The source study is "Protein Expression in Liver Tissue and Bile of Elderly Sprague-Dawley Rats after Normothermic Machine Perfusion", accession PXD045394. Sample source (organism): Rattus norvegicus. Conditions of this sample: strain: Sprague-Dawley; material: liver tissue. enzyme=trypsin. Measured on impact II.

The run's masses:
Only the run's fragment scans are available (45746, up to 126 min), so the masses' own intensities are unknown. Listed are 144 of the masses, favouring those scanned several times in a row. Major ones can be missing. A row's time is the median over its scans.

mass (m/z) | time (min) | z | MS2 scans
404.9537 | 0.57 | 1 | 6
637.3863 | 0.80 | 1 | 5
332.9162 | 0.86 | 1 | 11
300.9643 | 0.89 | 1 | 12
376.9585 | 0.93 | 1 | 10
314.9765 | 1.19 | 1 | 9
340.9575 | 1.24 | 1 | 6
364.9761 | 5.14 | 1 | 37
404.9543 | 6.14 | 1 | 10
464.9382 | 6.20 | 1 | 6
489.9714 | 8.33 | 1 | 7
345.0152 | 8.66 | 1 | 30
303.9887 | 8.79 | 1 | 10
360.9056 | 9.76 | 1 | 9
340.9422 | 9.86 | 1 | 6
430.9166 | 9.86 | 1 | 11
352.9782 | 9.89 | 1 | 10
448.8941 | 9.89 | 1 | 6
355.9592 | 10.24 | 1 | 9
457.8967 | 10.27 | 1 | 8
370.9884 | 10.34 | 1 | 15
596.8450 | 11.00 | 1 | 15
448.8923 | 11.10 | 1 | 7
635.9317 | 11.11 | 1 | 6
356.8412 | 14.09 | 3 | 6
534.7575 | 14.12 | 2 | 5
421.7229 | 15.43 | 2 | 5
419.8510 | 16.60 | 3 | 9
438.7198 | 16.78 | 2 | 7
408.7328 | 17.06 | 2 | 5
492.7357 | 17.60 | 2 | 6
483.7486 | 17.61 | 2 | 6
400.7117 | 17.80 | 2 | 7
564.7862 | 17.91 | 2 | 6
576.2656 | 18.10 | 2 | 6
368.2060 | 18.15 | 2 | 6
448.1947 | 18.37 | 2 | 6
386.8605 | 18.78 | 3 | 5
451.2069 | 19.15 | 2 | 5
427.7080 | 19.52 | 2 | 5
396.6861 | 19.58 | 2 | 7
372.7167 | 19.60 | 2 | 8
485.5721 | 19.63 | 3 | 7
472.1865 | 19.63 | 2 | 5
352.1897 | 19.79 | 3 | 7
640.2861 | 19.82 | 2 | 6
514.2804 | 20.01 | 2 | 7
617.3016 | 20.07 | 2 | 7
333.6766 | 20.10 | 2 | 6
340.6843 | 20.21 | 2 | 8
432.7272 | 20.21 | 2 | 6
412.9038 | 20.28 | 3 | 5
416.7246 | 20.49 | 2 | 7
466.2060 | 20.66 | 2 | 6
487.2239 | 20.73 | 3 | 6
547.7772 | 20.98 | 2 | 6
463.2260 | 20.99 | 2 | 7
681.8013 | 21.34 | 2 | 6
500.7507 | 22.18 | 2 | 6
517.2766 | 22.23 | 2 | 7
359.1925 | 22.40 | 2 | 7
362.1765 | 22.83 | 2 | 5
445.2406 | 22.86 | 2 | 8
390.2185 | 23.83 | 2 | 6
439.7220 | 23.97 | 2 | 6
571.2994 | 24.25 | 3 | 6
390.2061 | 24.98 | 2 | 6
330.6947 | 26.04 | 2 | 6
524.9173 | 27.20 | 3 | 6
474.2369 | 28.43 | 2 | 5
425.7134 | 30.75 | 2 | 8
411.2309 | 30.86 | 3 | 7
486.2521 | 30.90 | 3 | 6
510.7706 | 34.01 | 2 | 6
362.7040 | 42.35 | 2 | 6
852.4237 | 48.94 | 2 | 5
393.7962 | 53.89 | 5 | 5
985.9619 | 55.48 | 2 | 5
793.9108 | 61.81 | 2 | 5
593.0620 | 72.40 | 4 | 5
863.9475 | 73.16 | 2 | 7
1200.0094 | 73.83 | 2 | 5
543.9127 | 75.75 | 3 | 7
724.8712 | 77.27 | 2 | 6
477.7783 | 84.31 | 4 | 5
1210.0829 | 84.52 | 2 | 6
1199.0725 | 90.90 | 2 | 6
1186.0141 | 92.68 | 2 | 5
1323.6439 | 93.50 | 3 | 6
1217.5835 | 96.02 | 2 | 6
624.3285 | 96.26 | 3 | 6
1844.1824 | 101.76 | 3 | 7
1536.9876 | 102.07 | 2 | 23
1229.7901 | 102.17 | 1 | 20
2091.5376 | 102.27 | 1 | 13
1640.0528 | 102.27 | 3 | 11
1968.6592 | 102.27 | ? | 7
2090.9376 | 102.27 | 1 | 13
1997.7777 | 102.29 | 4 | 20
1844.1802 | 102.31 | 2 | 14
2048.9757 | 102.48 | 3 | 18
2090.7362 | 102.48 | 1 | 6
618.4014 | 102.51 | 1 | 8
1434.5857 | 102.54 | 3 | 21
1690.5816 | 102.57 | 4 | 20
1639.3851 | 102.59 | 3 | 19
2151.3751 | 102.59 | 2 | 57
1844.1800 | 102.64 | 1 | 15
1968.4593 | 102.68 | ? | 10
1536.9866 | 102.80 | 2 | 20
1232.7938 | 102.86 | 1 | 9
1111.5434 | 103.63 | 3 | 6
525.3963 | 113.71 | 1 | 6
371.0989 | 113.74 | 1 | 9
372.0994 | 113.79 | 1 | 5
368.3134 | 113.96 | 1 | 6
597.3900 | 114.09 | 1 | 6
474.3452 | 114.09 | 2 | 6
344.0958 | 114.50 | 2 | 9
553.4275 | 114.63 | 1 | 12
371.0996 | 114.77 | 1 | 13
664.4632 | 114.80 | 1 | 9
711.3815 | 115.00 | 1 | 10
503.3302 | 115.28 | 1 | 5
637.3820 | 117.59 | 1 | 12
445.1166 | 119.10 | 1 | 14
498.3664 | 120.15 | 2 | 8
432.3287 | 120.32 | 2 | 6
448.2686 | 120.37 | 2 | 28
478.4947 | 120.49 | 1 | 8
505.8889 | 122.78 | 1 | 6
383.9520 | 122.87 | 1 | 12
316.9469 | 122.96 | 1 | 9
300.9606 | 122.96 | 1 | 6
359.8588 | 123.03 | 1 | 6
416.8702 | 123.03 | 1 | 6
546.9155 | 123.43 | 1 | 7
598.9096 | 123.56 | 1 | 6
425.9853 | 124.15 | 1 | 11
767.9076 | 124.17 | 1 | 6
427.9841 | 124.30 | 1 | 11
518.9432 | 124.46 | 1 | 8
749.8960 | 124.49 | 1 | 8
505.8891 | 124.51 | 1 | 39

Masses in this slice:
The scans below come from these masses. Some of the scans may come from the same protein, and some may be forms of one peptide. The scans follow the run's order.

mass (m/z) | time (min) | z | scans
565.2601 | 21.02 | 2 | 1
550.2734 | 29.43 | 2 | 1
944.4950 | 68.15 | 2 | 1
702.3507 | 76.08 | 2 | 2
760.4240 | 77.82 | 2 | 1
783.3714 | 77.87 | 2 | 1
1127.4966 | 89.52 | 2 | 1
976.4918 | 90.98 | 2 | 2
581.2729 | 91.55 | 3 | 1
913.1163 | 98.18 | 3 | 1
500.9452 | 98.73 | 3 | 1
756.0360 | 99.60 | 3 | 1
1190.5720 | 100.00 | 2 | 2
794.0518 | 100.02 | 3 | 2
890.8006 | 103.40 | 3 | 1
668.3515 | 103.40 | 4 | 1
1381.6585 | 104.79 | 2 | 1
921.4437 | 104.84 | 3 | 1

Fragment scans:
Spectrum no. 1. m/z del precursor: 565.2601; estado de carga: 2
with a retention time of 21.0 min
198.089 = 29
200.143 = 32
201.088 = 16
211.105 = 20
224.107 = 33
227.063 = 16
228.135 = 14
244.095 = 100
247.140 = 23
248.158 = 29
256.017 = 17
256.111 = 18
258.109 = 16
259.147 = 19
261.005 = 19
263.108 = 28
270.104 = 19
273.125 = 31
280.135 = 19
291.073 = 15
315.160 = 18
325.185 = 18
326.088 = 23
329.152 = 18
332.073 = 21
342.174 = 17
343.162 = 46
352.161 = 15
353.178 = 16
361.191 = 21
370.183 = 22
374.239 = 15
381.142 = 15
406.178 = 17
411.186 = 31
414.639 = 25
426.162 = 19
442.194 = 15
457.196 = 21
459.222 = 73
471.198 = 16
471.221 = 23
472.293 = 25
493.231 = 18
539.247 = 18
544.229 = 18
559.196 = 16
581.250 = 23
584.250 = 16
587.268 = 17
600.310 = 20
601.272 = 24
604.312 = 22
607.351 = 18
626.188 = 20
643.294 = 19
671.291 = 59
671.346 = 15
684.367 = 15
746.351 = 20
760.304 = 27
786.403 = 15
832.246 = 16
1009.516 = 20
Sequence: DQVQEAPSGQA - 90%
Ions assigned: 459.22 is y5, 244.10 is b2, 343.16 is b3, 471.22 is b4, 671.29 is b6, 201.09 is y2-NH3, 258.11 is y3-NH3, 442.19 is y5-NH3, 227.06 is b2-NH3, 315.16 is a3

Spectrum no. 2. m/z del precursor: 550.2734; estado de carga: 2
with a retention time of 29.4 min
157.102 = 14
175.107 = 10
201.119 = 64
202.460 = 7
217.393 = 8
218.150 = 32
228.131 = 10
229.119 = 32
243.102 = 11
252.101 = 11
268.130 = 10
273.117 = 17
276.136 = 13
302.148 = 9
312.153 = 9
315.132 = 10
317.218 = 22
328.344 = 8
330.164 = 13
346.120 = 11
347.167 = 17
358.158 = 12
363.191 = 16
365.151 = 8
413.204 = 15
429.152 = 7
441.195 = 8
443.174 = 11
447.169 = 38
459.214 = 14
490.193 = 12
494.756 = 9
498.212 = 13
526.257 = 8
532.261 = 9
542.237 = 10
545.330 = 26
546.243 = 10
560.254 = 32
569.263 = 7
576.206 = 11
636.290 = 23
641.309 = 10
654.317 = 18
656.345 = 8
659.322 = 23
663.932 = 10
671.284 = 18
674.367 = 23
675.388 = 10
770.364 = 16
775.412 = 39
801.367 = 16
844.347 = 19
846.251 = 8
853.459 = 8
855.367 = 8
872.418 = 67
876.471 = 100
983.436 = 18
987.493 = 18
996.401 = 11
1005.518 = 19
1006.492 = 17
Sequence: VQAFQYTDK - 98%
Ions assigned: 363.19 is y3, 526.26 is y4, 654.32 is y5, 801.37 is y6, 872.42 is y7, 228.13 is b2, 636.29 is y5-H2O, 983.44 is y8-NH3

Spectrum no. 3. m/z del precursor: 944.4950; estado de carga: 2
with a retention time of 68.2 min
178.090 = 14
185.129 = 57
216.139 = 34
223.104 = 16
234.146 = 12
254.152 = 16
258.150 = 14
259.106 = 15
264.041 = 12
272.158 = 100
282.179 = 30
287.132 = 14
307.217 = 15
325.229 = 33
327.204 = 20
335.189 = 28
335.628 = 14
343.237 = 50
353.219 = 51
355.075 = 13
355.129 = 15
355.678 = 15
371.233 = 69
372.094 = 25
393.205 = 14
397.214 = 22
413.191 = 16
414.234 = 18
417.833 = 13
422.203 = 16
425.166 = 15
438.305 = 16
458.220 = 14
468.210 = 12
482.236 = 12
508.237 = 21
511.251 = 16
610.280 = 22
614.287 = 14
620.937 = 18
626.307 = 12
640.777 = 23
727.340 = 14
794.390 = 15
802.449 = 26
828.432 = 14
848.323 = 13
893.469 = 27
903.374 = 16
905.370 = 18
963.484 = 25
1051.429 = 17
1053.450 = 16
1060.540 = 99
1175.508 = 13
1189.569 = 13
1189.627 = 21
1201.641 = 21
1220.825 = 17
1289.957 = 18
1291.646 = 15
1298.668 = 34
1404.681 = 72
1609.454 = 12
Sequence: LASVLNTEPALDSELTSK - 90%
Ions assigned: 234.15 is y2, 335.19 is y3, 963.48 is y9, 1060.54 is y10, 1189.57 is y11, 1404.68 is y13, 185.13 is b2, 272.16 is b3, 371.23 is b4, 828.43 is b8, 216.14 is y2-H2O, 254.15 is b3-H2O, 353.22 is b4-H2O, 282.18 is int(PAL), 414.23 is int(SVLN), 458.22 is int(LNTE)

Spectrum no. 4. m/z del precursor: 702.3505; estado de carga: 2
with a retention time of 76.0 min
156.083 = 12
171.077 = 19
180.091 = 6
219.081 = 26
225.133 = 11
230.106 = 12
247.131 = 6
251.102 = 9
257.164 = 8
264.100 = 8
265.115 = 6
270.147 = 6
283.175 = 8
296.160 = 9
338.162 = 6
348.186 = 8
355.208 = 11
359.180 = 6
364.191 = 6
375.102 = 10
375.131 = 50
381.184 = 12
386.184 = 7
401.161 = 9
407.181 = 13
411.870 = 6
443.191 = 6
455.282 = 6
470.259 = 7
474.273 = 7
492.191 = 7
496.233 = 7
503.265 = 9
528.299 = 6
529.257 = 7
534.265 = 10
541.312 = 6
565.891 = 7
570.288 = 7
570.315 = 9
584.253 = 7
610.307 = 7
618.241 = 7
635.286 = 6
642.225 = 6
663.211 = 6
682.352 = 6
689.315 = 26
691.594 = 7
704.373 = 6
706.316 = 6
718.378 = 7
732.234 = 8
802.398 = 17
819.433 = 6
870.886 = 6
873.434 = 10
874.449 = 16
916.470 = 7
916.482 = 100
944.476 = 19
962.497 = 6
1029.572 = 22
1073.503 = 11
Sequence: DMQLPTALWSGGK - 99%
Ions assigned: 348.19 is y4, 534.27 is y5, 718.38 is y7, 819.43 is y8, 916.48 is y9, 1029.57 is y10, 375.13 is b3, 802.40 is y8-NH3, 570.32 is y11-H2O^2, 219.08 is a2

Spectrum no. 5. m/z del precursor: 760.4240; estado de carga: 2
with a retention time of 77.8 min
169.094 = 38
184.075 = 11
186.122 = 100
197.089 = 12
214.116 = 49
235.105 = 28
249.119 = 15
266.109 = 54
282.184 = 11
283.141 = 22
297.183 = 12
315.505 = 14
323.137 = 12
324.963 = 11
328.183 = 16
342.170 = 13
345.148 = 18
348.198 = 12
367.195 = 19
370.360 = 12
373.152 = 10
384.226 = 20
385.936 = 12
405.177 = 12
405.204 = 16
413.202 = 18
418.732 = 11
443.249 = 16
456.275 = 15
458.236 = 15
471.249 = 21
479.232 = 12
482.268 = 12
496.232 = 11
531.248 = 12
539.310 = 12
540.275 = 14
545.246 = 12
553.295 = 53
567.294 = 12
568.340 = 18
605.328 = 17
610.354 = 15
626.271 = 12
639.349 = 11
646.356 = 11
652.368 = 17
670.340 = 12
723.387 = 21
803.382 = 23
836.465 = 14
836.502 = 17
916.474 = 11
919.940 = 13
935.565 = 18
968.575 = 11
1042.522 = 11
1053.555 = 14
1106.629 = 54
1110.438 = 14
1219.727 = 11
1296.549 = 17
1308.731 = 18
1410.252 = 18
Sequence: NVSLGNVLAVAYATK - 99%
Ions assigned: 482.27 is y4, 553.30 is y5, 652.37 is y6, 836.50 is y8, 935.57 is y9, 1106.63 is y11, 1219.73 is y12, 610.35 is y12^2, 214.12 is b2, 471.25 is b5, 197.09 is b2-NH3, 283.14 is b3-H2O, 567.29 is b6-H2O, 186.12 is a2, 384.23 is int(LGNV)

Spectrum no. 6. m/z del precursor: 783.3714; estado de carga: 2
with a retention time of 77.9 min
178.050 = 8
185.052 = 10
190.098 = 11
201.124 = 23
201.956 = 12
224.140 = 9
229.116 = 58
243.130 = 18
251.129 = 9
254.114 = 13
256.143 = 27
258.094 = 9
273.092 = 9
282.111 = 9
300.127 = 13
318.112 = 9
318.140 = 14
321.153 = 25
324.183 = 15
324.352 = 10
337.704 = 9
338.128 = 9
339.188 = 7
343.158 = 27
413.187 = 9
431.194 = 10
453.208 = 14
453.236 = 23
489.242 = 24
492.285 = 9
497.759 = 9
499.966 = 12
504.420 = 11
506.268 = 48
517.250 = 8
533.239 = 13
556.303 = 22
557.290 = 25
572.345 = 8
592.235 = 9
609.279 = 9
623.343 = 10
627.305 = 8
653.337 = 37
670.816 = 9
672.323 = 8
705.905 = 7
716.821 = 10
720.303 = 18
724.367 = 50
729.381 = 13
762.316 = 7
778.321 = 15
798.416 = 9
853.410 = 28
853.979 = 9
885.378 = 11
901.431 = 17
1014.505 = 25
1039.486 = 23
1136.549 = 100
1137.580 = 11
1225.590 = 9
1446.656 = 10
Sequence: DLNSPWEAFPAYR - 99%
Ions assigned: 506.27 is y4, 653.34 is y5, 724.37 is y6, 853.41 is y7, 1039.49 is y8, 1136.55 is y9, 229.12 is b2, 343.16 is b3, 321.15 is y2-NH3, 489.24 is y4-NH3, 201.12 is a2

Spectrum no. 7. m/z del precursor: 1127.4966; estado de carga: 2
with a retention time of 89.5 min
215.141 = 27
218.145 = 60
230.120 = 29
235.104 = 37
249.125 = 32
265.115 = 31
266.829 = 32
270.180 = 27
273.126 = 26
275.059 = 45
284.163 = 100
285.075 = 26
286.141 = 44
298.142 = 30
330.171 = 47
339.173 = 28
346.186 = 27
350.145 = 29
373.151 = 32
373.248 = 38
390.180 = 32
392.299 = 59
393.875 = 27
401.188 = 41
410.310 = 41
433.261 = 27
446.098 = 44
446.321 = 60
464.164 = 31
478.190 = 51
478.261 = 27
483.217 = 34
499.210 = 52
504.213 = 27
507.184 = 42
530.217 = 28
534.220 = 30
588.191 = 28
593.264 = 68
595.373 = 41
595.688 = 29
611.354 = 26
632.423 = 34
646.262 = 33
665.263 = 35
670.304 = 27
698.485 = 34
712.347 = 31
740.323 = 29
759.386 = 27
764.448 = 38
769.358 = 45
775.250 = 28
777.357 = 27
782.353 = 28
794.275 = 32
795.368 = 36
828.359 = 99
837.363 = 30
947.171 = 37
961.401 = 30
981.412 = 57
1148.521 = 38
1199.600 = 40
Sequence: TLSVSQDEYWAFSFDEMAK - 60%
Ions assigned: 593.26 is y5, 740.32 is y6, 215.14 is b2, 284.16 is b3-H2O

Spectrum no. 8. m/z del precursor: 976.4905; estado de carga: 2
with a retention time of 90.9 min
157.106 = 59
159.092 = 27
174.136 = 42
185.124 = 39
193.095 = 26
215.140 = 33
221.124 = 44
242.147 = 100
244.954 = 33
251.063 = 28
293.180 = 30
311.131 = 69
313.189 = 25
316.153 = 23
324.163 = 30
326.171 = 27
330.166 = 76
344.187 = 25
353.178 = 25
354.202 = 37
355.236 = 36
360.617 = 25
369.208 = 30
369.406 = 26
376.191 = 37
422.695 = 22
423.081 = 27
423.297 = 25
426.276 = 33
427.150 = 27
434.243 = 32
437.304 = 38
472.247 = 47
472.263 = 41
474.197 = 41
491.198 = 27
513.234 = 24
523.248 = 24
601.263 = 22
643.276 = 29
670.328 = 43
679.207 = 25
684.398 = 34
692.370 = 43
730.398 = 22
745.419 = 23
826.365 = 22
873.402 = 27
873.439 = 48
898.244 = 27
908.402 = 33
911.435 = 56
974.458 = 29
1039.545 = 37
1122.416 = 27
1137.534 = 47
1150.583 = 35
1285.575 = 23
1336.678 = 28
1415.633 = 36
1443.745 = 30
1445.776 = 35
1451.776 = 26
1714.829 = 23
Sequence: AGLLALEFYTPETANWR - 90%
Ions assigned: 974.46 is y8, 1137.53 is y9, 242.15 is b3, 355.24 is b4, 426.28 is b5, 159.09 is imm. W

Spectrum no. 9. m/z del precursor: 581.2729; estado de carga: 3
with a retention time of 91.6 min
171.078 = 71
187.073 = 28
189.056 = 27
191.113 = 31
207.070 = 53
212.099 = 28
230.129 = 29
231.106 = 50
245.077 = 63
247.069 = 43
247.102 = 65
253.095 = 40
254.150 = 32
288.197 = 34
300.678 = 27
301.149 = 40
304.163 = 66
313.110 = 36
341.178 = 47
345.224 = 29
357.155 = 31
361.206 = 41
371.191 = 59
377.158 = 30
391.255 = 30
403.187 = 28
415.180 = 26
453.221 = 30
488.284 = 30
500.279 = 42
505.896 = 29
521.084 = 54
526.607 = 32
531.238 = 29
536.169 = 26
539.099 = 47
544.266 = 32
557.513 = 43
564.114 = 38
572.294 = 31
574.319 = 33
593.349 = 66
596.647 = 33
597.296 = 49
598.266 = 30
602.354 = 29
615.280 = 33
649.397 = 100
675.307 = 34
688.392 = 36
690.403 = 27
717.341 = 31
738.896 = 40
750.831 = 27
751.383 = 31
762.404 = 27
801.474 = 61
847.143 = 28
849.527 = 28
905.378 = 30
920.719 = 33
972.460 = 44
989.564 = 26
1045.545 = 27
Sequence: DMFGVFFFNHPDLR - 45%
Ions assigned: 288.20 is y2, 500.28 is y4, 751.38 is y6

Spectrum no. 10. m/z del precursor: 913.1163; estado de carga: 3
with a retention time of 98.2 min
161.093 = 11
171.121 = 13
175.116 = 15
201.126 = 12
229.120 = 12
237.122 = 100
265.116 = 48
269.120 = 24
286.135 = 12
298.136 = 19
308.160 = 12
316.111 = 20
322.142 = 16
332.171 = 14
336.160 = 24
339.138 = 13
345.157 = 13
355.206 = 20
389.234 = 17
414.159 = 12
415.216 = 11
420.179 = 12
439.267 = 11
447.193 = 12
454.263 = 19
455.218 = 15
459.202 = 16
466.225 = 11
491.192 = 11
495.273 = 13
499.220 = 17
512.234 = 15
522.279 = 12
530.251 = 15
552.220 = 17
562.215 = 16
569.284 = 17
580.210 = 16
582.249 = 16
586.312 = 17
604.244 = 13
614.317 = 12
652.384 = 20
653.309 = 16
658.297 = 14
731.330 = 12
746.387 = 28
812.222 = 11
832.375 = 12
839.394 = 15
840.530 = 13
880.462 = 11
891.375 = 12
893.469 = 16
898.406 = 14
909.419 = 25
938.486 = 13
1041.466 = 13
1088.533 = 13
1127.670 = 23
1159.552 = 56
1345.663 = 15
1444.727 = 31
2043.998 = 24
Sequence: TYADELTAIDSIVSVHIAANWYER - 90%
Ions assigned: 175.12 is y1, 653.31 is y4, 909.42 is y7, 455.22 is y7^2, 1159.55 is y9, 1345.66 is y11, 1444.73 is y12, 265.12 is b2, 336.16 is b3, 562.22 is b5-H2O, 237.12 is a2, 308.16 is a3, 316.11 is int(ADE), 415.22 is int(ELTA)

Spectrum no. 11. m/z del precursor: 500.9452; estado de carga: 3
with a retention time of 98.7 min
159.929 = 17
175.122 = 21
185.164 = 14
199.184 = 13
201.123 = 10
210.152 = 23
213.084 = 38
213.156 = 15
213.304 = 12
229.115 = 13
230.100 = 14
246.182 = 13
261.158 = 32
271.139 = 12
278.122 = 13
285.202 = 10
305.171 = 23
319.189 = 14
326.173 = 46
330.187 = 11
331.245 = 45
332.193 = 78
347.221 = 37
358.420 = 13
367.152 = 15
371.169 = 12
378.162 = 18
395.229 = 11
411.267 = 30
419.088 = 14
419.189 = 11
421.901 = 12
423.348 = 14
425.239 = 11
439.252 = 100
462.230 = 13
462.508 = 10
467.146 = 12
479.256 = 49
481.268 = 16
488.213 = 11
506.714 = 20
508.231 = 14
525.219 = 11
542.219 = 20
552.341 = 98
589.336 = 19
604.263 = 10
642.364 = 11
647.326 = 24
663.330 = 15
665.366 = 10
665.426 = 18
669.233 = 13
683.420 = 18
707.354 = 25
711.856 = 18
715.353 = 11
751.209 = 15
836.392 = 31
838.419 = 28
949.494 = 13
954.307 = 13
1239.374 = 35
Sequence: LPDLLLEDLFGQK - 99%
Ions assigned: 332.19 is y3, 479.26 is y4, 949.49 is y8, 326.17 is b3, 439.25 is b4, 552.34 is b5, 665.43 is b6, 462.23 is y4-NH3

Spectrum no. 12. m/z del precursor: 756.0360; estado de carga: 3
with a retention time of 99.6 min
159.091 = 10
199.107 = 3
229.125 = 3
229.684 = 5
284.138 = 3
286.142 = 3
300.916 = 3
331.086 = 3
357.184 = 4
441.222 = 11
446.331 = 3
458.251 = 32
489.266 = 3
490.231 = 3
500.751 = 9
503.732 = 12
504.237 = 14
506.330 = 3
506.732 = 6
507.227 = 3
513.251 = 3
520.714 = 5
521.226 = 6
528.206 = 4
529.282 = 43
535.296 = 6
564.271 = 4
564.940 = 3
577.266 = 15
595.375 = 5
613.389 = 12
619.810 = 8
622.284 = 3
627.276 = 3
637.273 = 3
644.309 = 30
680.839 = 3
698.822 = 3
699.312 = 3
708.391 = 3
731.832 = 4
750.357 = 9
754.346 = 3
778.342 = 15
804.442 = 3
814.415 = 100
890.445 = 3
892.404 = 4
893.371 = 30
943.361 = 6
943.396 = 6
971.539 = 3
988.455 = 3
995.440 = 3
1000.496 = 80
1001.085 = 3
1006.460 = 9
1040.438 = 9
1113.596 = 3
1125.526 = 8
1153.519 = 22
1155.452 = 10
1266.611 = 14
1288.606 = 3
Sequence: IPEWDHLDFIWGLDAPWR - 90%
Ions assigned: 458.25 is y3, 529.28 is y4, 644.31 is y5, 814.42 is y7, 1000.50 is y8, 500.75 is y8^2, 1113.60 is y9, 778.34 is b6, 1006.46 is b8, 503.73 is b8^2, 1153.52 is b9, 577.27 is b9^2, 1266.61 is b10, 441.22 is y3-NH3, 627.28 is y5-NH3, 988.46 is b8-H2O, 1125.53 is a9, 750.36 is precursor-NH3^3, 284.14 is int(PW), 489.27 is int(LDFI), 528.21 is int(PEWD), 159.09 is imm. W, 504.24 is b8^2 M+1

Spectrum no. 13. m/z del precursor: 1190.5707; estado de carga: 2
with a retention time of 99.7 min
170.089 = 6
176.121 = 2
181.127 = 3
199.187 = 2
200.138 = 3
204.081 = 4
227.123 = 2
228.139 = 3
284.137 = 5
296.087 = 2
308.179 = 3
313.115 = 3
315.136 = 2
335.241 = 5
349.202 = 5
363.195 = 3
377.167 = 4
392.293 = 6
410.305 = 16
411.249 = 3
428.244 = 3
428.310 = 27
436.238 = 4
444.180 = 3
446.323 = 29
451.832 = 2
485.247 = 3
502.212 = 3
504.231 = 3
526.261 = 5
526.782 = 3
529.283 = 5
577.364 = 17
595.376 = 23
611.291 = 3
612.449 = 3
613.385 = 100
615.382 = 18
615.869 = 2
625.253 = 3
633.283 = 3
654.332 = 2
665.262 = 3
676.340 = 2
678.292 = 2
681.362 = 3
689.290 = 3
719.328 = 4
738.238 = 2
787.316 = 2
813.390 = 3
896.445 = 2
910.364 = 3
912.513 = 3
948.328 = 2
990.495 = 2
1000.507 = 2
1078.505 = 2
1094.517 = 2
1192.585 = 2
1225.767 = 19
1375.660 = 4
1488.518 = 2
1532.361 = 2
Sequence: NIPEWDHLDFIWGLDAPWR - 60%
Ions assigned: 529.28 is y4, 1000.51 is y8, 1375.66 is y11, 1094.52 is b18-H2O^2, 200.14 is a2

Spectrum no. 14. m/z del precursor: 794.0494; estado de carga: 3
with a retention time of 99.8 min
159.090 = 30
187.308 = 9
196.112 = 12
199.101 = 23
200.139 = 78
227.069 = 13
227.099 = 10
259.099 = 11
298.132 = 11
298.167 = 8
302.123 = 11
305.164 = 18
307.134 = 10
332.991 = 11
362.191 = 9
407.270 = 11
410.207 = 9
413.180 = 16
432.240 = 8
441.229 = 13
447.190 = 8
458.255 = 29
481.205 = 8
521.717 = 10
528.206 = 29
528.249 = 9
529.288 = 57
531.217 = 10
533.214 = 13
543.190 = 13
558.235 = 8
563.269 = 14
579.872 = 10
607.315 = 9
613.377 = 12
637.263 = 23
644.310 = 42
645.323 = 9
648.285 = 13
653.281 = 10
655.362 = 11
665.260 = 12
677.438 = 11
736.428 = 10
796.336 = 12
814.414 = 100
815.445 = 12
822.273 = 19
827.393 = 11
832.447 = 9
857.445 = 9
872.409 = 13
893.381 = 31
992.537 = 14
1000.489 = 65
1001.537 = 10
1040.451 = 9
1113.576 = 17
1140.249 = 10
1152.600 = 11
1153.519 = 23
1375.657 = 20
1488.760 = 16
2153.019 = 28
Compared with scan 12, this peptide measures about 114.04 Da heavier. Recurring here: that scan's y3, y4, y5, y7, y8 and y9.
Sequence: NIPEWDHLDFIWGLDAPWR - 99%
Ions assigned: 458.26 is y3, 529.29 is y4, 644.31 is y5, 814.41 is y7, 1000.49 is y8, 1113.58 is y9, 1375.66 is y11, 1488.76 is y12, 2153.02 is y17, 441.23 is y3-NH3, 200.14 is a2, 227.10 is int(PE), 413.18 is int(PEW), 528.21 is int(PEWD), 665.26 is int(PEWDH), 159.09 is imm. W

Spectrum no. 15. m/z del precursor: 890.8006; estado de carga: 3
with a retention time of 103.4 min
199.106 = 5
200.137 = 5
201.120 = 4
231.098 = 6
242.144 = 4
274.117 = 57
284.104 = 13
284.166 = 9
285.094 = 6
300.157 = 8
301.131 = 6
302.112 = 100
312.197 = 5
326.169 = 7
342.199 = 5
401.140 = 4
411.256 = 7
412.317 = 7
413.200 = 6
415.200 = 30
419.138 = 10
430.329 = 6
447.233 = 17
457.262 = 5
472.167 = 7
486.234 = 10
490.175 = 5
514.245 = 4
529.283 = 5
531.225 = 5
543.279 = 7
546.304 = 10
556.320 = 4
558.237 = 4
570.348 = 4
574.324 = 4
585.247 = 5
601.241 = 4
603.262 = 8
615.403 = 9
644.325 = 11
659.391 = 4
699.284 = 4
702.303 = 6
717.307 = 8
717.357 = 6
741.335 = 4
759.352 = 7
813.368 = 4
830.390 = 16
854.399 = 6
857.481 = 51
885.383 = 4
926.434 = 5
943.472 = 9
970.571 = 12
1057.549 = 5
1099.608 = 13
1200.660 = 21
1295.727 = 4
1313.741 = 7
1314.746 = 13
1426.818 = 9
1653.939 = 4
Sequence: DWLADTSDINILLTEIPTLVYHK - 99%
Ions assigned: 284.17 is y2, 447.23 is y3, 546.30 is y4, 659.39 is y5, 857.48 is y7, 970.57 is y8, 1099.61 is y9, 1200.66 is y10, 1313.74 is y11, 1426.82 is y12, 1653.94 is y14, 302.11 is b2, 415.20 is b3, 486.23 is b4, 702.30 is b6, 529.28 is y4-NH3, 1295.73 is y11-H2O, 284.10 is b2-H2O, 274.12 is a2, 199.11 is int(PT), 231.10 is int(TE), 300.16 is int(LAD), 301.13 is int(YH), 411.26 is int(PTLV), 419.14 is int(DTSD), 457.26 is int(LLTE), 574.32 is int(PTLVY)

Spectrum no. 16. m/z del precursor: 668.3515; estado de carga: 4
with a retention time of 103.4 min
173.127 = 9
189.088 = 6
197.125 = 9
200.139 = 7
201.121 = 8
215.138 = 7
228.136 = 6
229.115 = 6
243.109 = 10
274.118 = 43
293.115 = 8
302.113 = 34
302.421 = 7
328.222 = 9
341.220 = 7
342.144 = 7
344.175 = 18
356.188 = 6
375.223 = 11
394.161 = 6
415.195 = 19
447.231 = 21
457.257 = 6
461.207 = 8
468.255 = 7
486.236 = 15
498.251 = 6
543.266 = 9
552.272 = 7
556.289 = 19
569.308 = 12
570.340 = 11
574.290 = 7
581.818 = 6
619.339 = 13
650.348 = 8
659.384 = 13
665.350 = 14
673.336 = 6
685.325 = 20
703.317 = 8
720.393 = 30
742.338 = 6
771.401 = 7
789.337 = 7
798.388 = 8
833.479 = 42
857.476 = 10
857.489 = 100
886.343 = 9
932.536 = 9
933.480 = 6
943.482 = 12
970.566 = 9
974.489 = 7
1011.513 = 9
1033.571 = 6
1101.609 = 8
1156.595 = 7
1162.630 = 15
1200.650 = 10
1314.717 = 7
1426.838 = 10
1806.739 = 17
Same neutral mass as scan 15, in a different charge state and at about the same time. Shared peaks include scan 15's b3, b4, y3, y5, y7, y8, y10 and y12.
Sequence: DWLADTSDINILLTEIPTLVYHK - 90%
Ions assigned: 447.23 is y3, 659.38 is y5, 857.49 is y7, 970.57 is y8, 1200.65 is y10, 1426.84 is y12, 302.11 is b2, 415.20 is b3, 486.24 is b4, 789.34 is b7, 932.54 is y16-H2O^2, 886.34 is b8-H2O, 274.12 is a2, 328.22 is int(LLT)

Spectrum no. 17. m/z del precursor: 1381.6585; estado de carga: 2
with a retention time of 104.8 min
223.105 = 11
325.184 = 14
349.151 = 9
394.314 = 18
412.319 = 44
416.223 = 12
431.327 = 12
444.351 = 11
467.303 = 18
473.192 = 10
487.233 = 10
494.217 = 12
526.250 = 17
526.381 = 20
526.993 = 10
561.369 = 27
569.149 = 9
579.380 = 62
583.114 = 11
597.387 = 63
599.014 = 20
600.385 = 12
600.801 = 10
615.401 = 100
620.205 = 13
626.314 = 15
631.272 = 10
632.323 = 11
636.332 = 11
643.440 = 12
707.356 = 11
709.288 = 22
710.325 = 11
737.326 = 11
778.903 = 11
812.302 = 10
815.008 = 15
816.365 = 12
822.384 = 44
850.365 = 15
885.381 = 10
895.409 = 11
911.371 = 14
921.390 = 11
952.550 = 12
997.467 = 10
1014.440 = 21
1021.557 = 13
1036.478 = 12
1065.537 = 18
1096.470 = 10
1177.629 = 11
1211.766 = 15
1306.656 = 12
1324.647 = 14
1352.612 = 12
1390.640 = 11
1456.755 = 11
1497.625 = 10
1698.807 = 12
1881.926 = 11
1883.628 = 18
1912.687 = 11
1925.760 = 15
Sequence: FPEDGPELEEVLTQLATADAQFWR - 90%
Ions assigned: 636.33 is y4, 707.36 is y5, 822.38 is y6, 1306.66 is y11, 885.38 is b8, 1014.44 is b9

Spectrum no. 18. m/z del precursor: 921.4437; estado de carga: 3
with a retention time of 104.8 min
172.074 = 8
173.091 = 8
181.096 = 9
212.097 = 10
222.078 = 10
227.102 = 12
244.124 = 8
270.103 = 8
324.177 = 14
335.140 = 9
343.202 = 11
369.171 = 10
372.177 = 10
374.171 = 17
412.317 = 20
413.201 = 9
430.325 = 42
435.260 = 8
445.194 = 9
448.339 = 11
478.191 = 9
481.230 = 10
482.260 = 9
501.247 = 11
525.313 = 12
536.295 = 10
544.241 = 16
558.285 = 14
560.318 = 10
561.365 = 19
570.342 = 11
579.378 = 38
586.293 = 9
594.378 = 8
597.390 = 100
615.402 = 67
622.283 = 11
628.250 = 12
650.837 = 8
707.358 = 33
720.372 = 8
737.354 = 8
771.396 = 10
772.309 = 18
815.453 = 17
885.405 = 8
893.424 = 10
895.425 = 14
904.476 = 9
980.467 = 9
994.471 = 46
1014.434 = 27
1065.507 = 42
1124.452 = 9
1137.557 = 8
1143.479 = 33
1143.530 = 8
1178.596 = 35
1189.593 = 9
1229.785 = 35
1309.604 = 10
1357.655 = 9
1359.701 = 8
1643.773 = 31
Sequence: FPEDGPELEEVLTQLATADAQFWR - 90%
Ions assigned: 707.36 is y5, 893.42 is y7, 994.47 is y8, 1065.51 is y9, 1178.60 is y10, 1137.56 is y20^2, 374.17 is b3, 772.31 is b7, 885.41 is b8, 1014.43 is b9, 1143.48 is b10, 372.18 is int(ELE)

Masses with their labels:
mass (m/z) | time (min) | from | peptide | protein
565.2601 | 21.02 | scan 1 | DQVQEAPSGQA | Dpp3
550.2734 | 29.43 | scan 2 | VQAFQYTDK | Prdx4
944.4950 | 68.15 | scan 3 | LASVLNTEPALDSELTSK | Dpp3
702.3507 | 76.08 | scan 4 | DMQLPTALWSGGK | Lipa
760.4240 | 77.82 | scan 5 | NVSLGNVLAVAYATK | Dpp3
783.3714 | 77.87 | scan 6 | DLNSPWEAFPAYR | Ndufs3
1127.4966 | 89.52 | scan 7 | TLSVSQDEYWAFSFDEMAK (uncertain) | Lipa, if the peptide is right
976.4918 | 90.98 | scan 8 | AGLLALEFYTPETANWR | Dpp3
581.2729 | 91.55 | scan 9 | DMFGVFFFNHPDLR (only a guess) | Ndufs3, if the peptide is right
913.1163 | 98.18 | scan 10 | TYADELTAIDSIVSVHIAANWYER | Ndufs3
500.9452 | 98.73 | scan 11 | LPDLLLEDLFGQK | Lipa
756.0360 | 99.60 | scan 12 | IPEWDHLDFIWGLDAPWR | Lipa
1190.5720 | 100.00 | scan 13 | NIPEWDHLDFIWGLDAPWR (uncertain) | Lipa, if the peptide is right
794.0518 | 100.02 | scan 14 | NIPEWDHLDFIWGLDAPWR | Lipa
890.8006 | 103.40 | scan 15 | DWLADTSDINILLTEIPTLVYHK | Lipa
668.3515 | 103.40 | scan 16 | DWLADTSDINILLTEIPTLVYHK | Lipa
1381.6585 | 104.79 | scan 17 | FPEDGPELEEVLTQLATADAQFWR | Dpp3
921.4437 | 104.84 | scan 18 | FPEDGPELEEVLTQLATADAQFWR | Dpp3

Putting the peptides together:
- Scans 1, 3, 5, 8, 17 and 18: 5 peptides of Dipeptidyl peptidase 3 (Dpp3, O55096). These scans cover residues 216-233, 406-420, 549-565 and 704-738 of its 738 residues.
- Scans 4, 11, 12, 14, 15 and 16: 5 peptides of Lysosomal acid lipase/cholesteryl ester hydrolase (Lipa, Q64194). These scans cover residues 217-229 and 330-384 of its 397 residues. Scans 7 and 13 may belong here too.
- Scans 6 and 10: 2 peptides of NADH dehydrogenase [ubiquinone] iron-sulfur protein 3, mitochondrial (Ndufs3, D3ZG43). These scans cover residues 226-249 and 315-327 of its 345 residues. Scan 9 may belong here too.